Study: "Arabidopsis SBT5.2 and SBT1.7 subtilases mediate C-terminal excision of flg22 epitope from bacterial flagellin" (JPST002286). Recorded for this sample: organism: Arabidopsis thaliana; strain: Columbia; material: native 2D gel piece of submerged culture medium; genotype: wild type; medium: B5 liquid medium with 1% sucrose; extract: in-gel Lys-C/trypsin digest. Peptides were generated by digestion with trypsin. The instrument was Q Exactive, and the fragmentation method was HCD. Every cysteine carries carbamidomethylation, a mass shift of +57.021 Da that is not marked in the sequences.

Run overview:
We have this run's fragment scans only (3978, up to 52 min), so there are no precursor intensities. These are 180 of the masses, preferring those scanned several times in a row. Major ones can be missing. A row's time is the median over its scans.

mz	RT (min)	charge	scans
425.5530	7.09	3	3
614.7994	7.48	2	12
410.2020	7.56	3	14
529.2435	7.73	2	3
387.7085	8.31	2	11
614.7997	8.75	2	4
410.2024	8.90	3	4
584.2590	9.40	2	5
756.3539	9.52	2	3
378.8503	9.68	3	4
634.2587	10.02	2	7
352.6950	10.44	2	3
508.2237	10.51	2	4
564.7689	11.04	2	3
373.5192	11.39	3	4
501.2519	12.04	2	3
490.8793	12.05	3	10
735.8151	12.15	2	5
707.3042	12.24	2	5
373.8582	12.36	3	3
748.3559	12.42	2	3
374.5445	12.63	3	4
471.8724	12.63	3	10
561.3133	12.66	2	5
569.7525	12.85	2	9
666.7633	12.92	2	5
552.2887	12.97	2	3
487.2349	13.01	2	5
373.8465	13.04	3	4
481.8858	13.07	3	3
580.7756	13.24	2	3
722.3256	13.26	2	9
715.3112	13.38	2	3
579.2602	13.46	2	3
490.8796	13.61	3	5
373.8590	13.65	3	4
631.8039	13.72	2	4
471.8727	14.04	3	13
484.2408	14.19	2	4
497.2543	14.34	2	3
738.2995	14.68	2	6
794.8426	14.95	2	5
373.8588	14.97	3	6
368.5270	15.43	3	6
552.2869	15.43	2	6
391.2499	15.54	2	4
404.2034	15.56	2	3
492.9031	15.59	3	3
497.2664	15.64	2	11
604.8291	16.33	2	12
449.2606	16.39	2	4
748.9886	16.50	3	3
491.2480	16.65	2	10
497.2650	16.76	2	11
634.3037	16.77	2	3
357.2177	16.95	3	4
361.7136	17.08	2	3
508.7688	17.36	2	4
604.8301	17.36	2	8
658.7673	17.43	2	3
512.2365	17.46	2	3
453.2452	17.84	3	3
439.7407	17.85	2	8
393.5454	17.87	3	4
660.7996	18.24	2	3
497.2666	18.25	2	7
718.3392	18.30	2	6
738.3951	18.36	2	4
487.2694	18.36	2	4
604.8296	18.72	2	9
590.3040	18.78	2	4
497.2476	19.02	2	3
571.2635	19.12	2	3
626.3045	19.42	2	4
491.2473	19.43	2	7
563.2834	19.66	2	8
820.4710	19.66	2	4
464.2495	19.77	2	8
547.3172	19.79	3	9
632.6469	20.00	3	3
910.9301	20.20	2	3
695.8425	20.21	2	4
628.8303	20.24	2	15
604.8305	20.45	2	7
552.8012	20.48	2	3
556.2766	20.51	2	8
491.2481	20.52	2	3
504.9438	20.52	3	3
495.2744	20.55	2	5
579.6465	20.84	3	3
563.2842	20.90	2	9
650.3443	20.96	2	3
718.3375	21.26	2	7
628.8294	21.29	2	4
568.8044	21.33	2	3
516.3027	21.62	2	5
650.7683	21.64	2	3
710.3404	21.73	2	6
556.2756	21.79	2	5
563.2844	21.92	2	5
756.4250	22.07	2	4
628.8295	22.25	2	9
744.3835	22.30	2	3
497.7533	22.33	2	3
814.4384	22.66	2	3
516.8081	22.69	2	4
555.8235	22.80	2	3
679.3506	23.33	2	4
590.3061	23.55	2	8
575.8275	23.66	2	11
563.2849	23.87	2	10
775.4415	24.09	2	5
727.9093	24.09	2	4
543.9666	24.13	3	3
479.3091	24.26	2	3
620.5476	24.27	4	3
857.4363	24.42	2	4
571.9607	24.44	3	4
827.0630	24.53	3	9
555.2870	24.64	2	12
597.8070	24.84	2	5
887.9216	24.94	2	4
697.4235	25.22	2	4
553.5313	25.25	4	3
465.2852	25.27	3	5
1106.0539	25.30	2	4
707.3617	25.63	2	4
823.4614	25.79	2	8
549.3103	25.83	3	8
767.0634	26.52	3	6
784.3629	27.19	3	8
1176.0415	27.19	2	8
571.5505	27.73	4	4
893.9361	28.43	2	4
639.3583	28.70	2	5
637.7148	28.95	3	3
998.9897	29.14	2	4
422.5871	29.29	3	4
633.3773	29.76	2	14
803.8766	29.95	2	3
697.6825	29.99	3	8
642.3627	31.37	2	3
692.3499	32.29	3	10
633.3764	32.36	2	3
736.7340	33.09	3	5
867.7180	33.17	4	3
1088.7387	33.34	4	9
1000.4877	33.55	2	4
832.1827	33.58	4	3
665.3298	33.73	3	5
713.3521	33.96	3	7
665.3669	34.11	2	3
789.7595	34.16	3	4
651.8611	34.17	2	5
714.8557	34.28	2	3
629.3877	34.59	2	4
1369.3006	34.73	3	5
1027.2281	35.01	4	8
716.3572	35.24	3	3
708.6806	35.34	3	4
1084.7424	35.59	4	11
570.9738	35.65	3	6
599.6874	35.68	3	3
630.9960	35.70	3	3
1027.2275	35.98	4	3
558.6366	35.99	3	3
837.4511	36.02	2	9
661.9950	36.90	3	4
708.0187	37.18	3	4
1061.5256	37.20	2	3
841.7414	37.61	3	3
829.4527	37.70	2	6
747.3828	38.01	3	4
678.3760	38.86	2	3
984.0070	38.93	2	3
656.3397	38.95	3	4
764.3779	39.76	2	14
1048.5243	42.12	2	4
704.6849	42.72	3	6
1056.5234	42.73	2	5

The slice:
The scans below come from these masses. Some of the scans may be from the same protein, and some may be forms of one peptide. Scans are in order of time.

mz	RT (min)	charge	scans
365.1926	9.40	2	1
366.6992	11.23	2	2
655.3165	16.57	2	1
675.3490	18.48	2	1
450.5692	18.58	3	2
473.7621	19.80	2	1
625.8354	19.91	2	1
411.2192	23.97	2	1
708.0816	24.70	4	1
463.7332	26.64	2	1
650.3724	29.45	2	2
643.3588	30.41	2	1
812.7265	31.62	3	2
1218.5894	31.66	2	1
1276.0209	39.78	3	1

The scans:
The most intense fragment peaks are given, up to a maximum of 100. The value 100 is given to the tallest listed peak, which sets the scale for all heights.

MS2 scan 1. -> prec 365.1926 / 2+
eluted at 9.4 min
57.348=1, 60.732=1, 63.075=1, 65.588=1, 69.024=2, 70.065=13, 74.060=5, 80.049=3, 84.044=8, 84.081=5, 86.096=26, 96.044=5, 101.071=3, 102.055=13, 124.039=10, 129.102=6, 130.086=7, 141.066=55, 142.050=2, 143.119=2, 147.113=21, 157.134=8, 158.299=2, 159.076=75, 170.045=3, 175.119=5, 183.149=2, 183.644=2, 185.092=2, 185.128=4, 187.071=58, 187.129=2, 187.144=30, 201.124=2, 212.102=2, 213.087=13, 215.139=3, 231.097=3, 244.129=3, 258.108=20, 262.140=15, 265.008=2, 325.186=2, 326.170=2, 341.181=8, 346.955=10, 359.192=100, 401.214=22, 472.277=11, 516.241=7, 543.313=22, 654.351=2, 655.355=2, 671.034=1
Annotation:
147.113	y1
262.140	y2
359.192	y3
472.277	y4
543.313	y5
187.071	b2
258.108	b3
129.102	y1-H2O
130.086	y1-NH3
244.129	y2-H2O
341.181	y3-H2O
654.351	y6-H2O
159.076	a2
157.134	int(AL-CO)
185.092	int(PD-CO)
185.128	int(AL)
213.087	int(PD)
326.170	int(LPD)
70.065	imm P
84.044	imm E-H2O
84.081	imm K-NH3
86.096	imm L/I
102.055	imm E
Best candidate: GEALPDK, firm
From: Subtilisin-like protease SBT1.7 (SBT1.7, O65351, Arabidopsis thaliana)

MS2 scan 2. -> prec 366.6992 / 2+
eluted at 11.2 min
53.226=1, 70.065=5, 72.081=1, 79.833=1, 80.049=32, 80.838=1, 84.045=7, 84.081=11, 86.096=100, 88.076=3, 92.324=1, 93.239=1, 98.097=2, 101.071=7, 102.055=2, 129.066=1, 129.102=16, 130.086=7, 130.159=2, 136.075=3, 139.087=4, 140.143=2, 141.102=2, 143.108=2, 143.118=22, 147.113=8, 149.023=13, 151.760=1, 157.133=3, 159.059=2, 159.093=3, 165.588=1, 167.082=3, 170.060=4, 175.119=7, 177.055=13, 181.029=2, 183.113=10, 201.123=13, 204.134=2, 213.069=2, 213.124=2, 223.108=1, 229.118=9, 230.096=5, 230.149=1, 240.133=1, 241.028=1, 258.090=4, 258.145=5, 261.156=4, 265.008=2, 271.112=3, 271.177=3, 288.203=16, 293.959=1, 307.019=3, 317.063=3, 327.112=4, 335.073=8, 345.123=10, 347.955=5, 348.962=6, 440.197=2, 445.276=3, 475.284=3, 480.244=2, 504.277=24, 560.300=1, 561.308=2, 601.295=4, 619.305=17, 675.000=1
Annotation: no ion series assigned
Best candidate: not identified

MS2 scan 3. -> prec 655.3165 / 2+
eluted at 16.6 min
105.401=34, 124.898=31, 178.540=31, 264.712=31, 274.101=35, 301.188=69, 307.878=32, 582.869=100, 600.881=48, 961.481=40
Annotation:
301.188	y3
274.101	b3
Best candidate: SDATYIDSGVPGK, tentative
From: Probable LRR receptor-like protein kinase At1g51890 (At1g51890, C0LGG6, Arabidopsis thaliana), if the peptide is right

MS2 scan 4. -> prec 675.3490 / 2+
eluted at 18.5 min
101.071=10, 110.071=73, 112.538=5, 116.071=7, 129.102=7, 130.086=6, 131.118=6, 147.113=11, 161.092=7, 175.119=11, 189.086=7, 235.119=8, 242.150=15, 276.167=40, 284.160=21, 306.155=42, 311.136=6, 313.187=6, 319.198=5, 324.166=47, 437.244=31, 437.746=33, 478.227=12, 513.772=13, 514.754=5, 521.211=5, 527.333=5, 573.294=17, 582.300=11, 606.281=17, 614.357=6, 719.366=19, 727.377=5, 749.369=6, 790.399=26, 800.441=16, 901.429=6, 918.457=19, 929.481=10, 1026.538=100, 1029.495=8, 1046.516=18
Annotation:
175.119	y1
527.333	y5
614.357	y6
800.441	y7
929.481	y8
1026.538	y9
513.772	y9++
582.300	y10++
324.166	b3
573.294	y10-H2O++
306.155	b3-H2O
235.119	int(HP)
110.071	imm H
Best candidate: SVHPEWSPAAIR, firm
From: Subtilisin-like protease SBT1.7 (SBT1.7, O65351, Arabidopsis thaliana)

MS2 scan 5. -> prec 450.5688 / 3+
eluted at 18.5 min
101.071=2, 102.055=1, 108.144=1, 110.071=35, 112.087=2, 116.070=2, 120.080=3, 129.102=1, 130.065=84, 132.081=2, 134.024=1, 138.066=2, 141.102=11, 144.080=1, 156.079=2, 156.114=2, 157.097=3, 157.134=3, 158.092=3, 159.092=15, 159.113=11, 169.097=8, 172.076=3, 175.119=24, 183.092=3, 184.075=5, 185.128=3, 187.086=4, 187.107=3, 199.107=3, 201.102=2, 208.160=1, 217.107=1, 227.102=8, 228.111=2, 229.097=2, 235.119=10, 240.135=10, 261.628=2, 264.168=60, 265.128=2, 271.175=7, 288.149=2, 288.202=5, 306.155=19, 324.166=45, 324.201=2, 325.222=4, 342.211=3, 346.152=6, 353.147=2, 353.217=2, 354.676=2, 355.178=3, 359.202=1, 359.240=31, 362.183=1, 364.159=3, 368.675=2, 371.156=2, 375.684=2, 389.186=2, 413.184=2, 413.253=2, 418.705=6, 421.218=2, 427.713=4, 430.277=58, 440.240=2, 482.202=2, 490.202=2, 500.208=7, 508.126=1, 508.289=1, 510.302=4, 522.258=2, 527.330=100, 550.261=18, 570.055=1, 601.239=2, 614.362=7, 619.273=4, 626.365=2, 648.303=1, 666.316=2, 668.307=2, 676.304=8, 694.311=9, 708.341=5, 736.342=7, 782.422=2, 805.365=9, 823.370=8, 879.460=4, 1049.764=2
Same neutral mass as scan 4, in a different charge state and at about the same time. The peaks in common include scan 4's b3, y1, y5 and y6.
Annotation:
175.119	y1
288.202	y2
359.240	y3
430.277	y4
527.330	y5
264.168	y5++
614.362	y6
187.107	b2
324.166	b3
421.218	b4
550.261	b5
736.342	b6
368.675	b6++
823.370	b7
158.092	y1-NH3
271.175	y2-NH3
342.211	y3-NH3
413.253	y4-NH3
510.302	y5-NH3
169.097	b2-H2O
306.155	b3-H2O
805.365	b7-H2O
159.113	a2
708.341	a6
157.134	int(AI-CO)
185.128	int(AI)
199.107	int(PE-CO)
227.102	int(PE)
235.119	int(HP)
240.135	int(PAA)
346.152	int(HPE-H2O)
353.217	int(PAAI)
364.159	int(HPE)
413.184	int(PEW)
668.307	int(PEWSPA)
102.055	imm E
110.071	imm H
112.087	imm R-NH3
159.092	imm W
Best candidate: SVHPEWSPAAIR, firm
From: Subtilisin-like protease SBT1.7 (SBT1.7, O65351, Arabidopsis thaliana)

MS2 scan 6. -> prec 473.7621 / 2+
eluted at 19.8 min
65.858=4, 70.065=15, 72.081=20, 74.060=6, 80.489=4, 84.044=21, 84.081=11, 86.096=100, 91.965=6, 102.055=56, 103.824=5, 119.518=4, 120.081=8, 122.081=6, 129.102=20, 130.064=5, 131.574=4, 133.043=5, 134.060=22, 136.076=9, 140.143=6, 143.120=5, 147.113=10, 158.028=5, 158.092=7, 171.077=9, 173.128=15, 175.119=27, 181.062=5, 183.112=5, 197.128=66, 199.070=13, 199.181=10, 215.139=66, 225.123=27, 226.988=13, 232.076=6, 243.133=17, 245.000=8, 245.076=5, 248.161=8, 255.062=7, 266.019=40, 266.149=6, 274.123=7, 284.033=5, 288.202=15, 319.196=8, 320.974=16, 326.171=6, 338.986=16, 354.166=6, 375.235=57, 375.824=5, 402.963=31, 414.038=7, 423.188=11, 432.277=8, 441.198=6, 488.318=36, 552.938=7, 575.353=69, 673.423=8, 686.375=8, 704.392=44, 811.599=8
Annotation: no ion series assigned
Best candidate: no confident match

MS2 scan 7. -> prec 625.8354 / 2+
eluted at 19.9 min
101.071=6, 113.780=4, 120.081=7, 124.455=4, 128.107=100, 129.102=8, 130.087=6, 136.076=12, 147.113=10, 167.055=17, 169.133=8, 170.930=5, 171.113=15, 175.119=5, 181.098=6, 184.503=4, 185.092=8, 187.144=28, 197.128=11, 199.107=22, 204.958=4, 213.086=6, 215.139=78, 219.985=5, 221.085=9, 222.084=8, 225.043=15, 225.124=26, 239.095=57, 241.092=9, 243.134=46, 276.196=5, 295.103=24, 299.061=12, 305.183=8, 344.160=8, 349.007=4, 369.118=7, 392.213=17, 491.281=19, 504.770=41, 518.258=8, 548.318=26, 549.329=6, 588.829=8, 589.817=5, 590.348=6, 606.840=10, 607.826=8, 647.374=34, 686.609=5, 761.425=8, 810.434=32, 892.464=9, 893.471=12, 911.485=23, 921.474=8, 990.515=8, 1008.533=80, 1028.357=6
Annotation: no ion series assigned
Best candidate: unassigned

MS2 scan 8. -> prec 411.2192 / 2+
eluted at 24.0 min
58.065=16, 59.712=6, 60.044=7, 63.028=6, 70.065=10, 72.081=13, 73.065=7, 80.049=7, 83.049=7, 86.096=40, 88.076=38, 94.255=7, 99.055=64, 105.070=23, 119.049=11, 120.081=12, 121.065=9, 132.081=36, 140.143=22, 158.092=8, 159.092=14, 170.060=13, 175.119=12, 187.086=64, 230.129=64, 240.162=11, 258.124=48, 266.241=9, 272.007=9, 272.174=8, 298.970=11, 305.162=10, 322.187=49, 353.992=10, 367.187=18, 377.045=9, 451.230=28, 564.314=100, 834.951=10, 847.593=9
Annotation: no ion series assigned
Best candidate: unknown

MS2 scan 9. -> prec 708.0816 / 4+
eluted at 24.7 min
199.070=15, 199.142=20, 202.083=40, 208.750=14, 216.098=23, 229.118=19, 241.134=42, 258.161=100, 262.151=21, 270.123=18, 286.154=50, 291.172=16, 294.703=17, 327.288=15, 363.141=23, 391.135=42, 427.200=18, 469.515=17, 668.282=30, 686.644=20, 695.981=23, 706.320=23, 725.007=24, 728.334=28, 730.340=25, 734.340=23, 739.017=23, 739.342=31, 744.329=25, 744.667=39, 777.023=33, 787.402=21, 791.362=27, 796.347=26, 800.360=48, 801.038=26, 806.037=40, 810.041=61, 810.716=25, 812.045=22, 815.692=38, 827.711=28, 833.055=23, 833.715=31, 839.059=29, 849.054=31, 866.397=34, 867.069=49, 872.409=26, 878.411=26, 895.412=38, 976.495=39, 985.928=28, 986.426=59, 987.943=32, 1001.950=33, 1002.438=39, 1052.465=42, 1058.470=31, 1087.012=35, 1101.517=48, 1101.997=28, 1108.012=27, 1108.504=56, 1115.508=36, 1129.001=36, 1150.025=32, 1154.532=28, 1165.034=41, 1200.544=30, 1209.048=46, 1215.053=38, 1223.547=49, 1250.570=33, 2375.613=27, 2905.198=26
Annotation: no ion series assigned
Best candidate: not identified

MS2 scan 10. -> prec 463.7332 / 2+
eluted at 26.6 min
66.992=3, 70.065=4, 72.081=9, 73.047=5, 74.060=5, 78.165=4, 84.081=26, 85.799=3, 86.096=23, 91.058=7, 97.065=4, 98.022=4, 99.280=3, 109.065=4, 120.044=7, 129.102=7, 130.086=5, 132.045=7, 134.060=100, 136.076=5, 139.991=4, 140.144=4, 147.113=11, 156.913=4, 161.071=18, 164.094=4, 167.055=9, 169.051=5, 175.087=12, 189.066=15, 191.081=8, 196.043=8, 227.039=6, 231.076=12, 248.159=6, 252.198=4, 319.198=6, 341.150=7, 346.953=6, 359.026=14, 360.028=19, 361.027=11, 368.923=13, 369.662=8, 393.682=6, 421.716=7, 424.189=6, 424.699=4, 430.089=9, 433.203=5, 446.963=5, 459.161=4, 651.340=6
Annotation:
147.113	y1
248.159	y2
319.198	y3
424.189	b3
129.102	y1-H2O
130.086	y1-NH3
70.065	imm P
74.060	imm T
84.081	imm K-NH3
Best candidate: FFESPATK, tentative
From: Protein disulfide isomerase-like 1-2 (PDIL1-2, Q9SRG3, Arabidopsis thaliana), if the peptide is right

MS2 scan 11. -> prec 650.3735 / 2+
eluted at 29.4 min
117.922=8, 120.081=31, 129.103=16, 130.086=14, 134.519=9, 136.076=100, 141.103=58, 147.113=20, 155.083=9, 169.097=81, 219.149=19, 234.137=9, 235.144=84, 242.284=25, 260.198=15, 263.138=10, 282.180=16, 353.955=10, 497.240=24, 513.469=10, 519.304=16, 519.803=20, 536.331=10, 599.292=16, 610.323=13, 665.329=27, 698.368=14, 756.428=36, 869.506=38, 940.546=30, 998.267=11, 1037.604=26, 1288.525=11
Annotation:
147.113	y1
260.198	y2
756.428	y6
869.506	y7
940.546	y8
1037.604	y9
519.304	y9++
263.138	b2
129.103	y1-H2O
130.086	y1-NH3
235.144	a2
141.103	int(PA-CO)
169.097	int(PA)
282.180	int(PAI)
497.240	int(IGYY)
665.329	int(PAIGYY)
136.076	imm Y
519.803	y9++ isotope
Best candidate: YVPAIGYYILK, firm
From: Serine carboxypeptidase-like 50 (SCPL50, Q9M9Q6, Arabidopsis thaliana)

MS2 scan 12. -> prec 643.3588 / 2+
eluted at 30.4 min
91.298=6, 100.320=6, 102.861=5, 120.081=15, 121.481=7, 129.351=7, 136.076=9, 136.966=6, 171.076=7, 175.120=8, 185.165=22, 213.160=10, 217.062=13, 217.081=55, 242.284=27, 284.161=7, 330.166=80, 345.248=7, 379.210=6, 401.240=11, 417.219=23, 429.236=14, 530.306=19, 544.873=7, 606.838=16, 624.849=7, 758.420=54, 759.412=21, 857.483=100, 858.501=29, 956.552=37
Annotation:
175.120	y1
417.219	y3
530.306	y4
758.420	y6
857.483	y7
956.552	y8
217.081	b2
330.166	b3
429.236	b4
401.240	a4
185.165	int(LV-CO)
213.160	int(LV)
Best candidate: TDLVVDLLNQR, firm
From: Serine carboxypeptidase-like 50 (SCPL50, Q9M9Q6, Arabidopsis thaliana)

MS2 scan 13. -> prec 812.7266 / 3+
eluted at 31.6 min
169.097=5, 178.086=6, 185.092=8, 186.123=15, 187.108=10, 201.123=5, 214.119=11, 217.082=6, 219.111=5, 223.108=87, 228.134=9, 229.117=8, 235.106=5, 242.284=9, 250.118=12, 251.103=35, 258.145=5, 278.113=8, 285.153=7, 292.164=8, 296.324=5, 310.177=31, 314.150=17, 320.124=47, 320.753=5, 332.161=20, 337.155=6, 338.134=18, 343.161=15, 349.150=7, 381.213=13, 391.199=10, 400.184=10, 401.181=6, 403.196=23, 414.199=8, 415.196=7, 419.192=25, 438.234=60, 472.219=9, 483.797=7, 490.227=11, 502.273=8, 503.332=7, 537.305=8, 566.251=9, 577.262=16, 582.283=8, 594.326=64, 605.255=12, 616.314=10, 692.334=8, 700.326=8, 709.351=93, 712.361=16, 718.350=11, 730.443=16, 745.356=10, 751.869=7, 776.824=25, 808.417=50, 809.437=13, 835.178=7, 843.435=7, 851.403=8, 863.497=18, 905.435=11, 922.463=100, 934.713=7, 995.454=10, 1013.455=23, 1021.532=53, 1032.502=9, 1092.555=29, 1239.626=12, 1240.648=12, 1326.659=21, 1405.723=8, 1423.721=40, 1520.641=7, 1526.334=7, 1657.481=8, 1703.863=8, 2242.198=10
Annotation:
310.177	y2
381.213	y3
438.234	y4
537.305	y5
594.326	y6
709.351	y7
808.417	y8
922.463	y9
1021.532	y10
1092.555	y11
1239.626	y12
1326.659	y13
1423.721	y14
712.361	y14++
251.103	b2
338.134	b3
1013.455	b9
292.164	y2-H2O
905.435	y9-NH3
1405.723	y14-H2O
320.124	b3-H2O
419.192	b4-H2O
490.227	b5-H2O
605.255	b6-H2O
995.454	b9-H2O
223.108	a2
169.097	int(SV-H2O)
185.092	int(PS)
186.123	int(VN-CO)
187.108	int(SV)
201.123	int(DL-CO)
214.119	int(VN)
219.111	int(FA)
228.134	int(LN)
229.117	int(DL)
235.106	int(SF)
250.118	int(NY-CO)
258.145	int(SVA)
278.113	int(NY)
285.153	int(AVN)
314.150	int(PSF-H2O)
332.161	int(PSF)
343.161	int(DLN)
391.199	int(LNY)
403.196	int(PSFA)
414.199	int(ADLN)
Best candidate: SYSVADLNYPSFAVNVDGVGAYK, firm
From: Subtilisin-like protease SBT1.7 (SBT1.7, O65351, Arabidopsis thaliana)

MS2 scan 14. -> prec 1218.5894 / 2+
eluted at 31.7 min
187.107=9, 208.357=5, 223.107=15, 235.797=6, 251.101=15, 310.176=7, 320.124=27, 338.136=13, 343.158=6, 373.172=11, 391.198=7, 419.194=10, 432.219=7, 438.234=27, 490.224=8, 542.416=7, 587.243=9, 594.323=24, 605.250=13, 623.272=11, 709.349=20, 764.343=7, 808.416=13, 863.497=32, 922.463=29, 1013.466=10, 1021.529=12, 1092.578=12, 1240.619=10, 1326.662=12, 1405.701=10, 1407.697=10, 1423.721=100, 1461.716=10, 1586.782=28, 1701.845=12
The same neutral mass as scan 13, in a different charge state and at about the same time. Recurring here: that scan's y6, y7, y8, y9, y10, y11, y13 and y14.
Annotation:
310.176	y2
438.234	y4
594.323	y6
709.349	y7
808.416	y8
922.463	y9
1021.529	y10
1092.578	y11
1326.662	y13
1423.721	y14
1586.782	y15
251.101	b2
338.136	b3
623.272	b6
1013.466	b9
1405.701	y14-H2O
320.124	b3-H2O
419.194	b4-H2O
490.224	b5-H2O
605.250	b6-H2O
223.107	a2
187.107	int(SV)
343.158	int(DLN)
373.172	int(SVAD)
391.198	int(LNY)
Best candidate: SYSVADLNYPSFAVNVDGVGAYK, firm
From: Subtilisin-like protease SBT1.7 (SBT1.7, O65351, Arabidopsis thaliana)

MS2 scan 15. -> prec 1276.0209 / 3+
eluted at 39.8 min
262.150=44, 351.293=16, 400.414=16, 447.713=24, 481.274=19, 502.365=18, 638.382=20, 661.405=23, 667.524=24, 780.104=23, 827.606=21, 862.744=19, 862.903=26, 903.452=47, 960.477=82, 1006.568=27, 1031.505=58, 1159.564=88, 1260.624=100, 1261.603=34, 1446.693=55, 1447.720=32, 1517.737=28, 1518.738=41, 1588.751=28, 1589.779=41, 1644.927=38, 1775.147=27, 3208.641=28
Annotation:
262.150	y2
903.452	y9
960.477	y10
1031.505	y11
1159.564	y13
1260.624	y14
1446.693	y15
1517.737	y16
1588.751	y17
1644.927	b16
1006.568	b20++
481.274	int(PGVNI)
1518.738	y16 isotope
Best candidate: GPNSITPNILKPDLIAPGVNILAAWTGAAGPTGLASDSR, good
From: Subtilisin-like protease SBT1.7 (SBT1.7, O65351, Arabidopsis thaliana)

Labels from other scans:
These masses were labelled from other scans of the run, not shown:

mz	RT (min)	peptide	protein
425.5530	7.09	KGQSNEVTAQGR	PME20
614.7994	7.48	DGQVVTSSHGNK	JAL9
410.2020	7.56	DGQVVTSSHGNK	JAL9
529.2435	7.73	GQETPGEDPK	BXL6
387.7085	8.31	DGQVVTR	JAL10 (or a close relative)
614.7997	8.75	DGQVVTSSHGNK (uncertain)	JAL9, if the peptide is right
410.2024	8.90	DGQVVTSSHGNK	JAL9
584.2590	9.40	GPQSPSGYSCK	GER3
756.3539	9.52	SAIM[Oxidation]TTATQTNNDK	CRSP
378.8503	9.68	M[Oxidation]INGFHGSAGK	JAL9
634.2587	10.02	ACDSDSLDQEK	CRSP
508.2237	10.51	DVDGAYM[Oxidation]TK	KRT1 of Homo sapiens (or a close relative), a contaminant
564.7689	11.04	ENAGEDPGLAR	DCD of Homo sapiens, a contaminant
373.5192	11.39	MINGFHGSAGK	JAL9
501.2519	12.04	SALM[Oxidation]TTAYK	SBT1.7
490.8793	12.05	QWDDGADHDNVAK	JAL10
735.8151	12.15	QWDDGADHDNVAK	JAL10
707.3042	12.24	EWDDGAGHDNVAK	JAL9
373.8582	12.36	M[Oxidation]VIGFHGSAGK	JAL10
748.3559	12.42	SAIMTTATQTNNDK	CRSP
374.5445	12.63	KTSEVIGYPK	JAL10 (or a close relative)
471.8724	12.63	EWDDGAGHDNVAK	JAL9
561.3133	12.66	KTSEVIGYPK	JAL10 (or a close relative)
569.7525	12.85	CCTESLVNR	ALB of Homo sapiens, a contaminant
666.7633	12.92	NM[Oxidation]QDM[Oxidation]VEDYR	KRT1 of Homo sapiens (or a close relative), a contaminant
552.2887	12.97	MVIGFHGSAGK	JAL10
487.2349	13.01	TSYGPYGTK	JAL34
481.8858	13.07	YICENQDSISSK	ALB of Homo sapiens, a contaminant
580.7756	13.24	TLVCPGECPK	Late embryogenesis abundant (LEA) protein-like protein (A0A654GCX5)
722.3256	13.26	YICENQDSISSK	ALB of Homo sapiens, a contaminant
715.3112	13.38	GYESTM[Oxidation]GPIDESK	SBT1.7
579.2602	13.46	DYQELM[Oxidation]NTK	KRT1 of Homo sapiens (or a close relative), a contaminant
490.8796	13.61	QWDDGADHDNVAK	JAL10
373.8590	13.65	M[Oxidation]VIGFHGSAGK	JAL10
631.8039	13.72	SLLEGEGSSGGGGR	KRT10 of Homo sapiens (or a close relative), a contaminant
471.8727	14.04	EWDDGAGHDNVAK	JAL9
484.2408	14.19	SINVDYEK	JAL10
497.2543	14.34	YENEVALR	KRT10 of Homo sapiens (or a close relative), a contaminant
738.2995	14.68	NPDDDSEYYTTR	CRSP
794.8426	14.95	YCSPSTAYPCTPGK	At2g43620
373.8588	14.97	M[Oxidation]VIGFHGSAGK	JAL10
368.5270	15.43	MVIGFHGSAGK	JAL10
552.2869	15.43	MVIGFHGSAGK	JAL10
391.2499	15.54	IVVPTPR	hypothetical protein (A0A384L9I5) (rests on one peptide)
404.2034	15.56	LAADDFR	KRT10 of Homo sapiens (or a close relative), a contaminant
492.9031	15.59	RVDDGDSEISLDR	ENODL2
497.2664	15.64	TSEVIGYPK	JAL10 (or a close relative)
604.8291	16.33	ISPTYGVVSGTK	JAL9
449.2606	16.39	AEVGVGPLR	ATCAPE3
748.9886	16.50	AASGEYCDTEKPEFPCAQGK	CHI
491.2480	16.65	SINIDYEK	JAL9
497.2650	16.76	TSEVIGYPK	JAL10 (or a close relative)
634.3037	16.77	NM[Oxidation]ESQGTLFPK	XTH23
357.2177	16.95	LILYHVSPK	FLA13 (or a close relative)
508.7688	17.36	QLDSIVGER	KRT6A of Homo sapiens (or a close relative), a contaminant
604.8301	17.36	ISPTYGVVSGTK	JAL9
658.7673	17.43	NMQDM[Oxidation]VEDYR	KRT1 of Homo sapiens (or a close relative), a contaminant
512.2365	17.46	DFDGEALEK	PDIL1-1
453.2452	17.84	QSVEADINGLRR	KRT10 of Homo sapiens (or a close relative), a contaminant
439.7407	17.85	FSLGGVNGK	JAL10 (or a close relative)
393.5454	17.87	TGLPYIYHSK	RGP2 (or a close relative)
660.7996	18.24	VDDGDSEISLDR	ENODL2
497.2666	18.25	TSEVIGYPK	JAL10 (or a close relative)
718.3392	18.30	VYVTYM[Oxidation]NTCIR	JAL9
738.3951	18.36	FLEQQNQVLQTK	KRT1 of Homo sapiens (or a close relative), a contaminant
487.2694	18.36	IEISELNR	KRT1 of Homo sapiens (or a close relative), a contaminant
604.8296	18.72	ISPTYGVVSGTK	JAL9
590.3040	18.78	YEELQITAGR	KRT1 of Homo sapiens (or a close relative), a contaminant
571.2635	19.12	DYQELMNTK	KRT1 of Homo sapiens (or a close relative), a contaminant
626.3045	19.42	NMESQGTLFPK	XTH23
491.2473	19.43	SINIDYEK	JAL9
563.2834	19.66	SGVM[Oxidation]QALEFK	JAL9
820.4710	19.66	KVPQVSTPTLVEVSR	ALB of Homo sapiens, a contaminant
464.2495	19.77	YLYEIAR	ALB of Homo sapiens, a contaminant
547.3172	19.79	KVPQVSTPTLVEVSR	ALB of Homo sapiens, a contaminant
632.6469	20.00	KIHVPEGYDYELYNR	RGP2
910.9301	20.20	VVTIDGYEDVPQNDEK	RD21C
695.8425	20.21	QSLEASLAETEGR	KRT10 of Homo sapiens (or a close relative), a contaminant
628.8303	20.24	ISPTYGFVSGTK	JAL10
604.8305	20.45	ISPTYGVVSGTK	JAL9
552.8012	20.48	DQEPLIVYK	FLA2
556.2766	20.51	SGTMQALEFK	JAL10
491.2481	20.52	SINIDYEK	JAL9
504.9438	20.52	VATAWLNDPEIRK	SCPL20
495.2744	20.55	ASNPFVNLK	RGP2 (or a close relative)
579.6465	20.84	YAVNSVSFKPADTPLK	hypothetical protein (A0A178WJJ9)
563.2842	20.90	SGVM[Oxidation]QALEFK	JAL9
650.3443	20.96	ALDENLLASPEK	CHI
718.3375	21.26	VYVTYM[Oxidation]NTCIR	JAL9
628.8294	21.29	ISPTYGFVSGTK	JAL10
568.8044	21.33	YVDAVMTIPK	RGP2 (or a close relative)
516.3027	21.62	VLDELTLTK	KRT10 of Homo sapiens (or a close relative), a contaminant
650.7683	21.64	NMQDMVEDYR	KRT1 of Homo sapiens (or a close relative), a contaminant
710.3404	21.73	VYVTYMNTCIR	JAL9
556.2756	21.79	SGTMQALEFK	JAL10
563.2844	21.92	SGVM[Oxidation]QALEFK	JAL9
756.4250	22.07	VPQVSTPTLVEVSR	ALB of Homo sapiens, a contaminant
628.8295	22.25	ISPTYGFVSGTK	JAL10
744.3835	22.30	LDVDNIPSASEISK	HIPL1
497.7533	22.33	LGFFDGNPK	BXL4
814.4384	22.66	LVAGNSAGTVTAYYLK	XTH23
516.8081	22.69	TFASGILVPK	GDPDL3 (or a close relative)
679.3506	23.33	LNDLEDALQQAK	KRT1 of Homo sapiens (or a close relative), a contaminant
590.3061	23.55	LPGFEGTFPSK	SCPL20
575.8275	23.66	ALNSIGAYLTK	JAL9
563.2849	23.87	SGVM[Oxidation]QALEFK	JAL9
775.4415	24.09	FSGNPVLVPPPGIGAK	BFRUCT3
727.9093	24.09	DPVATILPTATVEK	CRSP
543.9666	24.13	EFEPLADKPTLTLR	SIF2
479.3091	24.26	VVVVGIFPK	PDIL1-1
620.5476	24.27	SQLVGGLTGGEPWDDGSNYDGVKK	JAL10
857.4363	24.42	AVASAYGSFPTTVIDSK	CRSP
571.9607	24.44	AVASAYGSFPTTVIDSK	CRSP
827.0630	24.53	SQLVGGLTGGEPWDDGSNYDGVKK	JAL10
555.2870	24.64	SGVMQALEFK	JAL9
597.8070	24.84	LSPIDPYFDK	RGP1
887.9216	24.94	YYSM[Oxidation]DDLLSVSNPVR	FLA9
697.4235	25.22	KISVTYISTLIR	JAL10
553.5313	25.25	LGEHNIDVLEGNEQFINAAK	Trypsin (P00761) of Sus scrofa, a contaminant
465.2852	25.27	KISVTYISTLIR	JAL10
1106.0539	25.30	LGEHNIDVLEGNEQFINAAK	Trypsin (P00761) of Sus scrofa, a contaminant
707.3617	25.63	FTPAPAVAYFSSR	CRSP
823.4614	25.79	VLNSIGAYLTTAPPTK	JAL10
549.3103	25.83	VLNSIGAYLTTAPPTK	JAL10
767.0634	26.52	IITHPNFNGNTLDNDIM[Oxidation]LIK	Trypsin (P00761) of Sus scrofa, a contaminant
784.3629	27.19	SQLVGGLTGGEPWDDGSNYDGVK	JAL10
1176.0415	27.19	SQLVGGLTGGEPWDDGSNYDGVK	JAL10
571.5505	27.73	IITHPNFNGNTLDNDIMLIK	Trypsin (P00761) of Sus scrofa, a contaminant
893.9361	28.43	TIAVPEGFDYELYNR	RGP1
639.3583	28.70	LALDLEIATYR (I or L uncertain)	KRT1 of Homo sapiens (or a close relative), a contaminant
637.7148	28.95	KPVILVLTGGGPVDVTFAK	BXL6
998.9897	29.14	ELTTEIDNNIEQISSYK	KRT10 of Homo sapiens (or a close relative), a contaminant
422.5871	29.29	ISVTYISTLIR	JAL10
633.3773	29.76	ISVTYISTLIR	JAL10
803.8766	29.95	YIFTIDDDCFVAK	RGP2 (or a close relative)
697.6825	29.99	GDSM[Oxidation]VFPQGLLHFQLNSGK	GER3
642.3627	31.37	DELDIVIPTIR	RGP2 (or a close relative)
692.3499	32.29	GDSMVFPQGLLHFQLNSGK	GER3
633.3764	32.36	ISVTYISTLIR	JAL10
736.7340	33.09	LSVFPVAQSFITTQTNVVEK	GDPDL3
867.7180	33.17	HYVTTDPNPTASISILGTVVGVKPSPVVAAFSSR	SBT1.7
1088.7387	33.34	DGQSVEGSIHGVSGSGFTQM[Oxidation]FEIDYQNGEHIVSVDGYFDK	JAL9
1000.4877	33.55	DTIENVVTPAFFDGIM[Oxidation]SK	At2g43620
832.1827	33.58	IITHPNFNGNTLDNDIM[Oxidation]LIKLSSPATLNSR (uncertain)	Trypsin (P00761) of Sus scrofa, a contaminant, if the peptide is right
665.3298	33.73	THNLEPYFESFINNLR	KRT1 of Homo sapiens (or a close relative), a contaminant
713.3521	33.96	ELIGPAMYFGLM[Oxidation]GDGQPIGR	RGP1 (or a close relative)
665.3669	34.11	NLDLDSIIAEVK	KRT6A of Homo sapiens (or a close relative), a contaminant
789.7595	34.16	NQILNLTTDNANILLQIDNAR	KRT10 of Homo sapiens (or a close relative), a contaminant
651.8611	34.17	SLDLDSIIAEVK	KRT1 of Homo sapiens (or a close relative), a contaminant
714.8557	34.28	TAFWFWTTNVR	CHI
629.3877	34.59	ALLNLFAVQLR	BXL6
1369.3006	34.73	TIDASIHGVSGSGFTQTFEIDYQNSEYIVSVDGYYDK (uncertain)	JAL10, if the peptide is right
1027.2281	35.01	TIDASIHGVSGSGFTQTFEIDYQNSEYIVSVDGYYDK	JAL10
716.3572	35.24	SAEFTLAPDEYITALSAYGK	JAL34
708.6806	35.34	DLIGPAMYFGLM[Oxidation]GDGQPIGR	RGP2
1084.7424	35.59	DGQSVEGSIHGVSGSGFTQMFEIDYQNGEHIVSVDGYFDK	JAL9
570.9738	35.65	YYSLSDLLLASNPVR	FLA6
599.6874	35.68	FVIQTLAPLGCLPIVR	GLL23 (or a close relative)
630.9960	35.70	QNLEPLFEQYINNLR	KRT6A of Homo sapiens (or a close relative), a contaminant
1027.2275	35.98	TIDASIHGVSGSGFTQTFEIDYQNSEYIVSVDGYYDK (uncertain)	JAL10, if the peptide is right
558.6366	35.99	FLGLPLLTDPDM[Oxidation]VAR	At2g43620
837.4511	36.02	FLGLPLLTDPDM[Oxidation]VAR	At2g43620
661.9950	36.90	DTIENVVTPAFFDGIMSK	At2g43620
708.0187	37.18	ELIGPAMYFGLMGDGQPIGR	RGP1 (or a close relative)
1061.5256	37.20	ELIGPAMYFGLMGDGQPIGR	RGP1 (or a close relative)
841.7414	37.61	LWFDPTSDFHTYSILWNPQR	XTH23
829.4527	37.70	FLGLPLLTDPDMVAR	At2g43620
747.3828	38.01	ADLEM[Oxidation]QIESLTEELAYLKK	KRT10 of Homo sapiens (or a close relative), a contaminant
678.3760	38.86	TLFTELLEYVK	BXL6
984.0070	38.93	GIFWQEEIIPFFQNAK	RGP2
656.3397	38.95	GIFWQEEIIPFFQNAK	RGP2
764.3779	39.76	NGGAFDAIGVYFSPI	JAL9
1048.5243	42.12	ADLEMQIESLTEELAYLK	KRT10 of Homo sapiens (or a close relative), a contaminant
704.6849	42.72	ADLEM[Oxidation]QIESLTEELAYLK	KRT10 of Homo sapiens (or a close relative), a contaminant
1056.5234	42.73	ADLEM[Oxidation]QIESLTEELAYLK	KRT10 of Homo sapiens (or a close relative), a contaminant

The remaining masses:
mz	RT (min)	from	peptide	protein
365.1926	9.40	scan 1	GEALPDK	SBT1.7
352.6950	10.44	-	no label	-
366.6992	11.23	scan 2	no label	-
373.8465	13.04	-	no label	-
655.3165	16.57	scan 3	SDATYIDSGVPGK (uncertain)	At1g51890, if the peptide is right
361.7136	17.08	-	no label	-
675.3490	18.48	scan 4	SVHPEWSPAAIR	SBT1.7
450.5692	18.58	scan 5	SVHPEWSPAAIR	SBT1.7
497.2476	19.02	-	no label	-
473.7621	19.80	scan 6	no label	-
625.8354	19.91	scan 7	no label	-
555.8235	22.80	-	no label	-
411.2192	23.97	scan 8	no label	-
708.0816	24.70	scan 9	no label	-
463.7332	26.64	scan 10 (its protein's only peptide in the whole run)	FFESPATK (uncertain)	PDIL1-2, if the peptide is right (rests on one peptide)
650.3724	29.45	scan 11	YVPAIGYYILK	SCPL50
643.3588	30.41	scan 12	TDLVVDLLNQR	SCPL50
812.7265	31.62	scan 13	SYSVADLNYPSFAVNVDGVGAYK	SBT1.7
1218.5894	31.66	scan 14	SYSVADLNYPSFAVNVDGVGAYK	SBT1.7
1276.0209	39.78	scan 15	GPNSITPNILKPDLIAPGVNILAAWTGAAGPTGLASDSR	SBT1.7

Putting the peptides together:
- Scans 1, 4, 5, 13, 14 and 15: 4 peptides of Subtilisin-like protease SBT1.7 (SBT1.7, O65351, Arabidopsis thaliana). These scans cover residues 361-367, 493-531, 557-568 and 652-674 of its 757 residues.
- Scans 11 and 12: 2 peptides of Serine carboxypeptidase-like 50 (SCPL50, Q9M9Q6, Arabidopsis thaliana). These scans cover residues 175-185 and 281-291 of its 444 residues.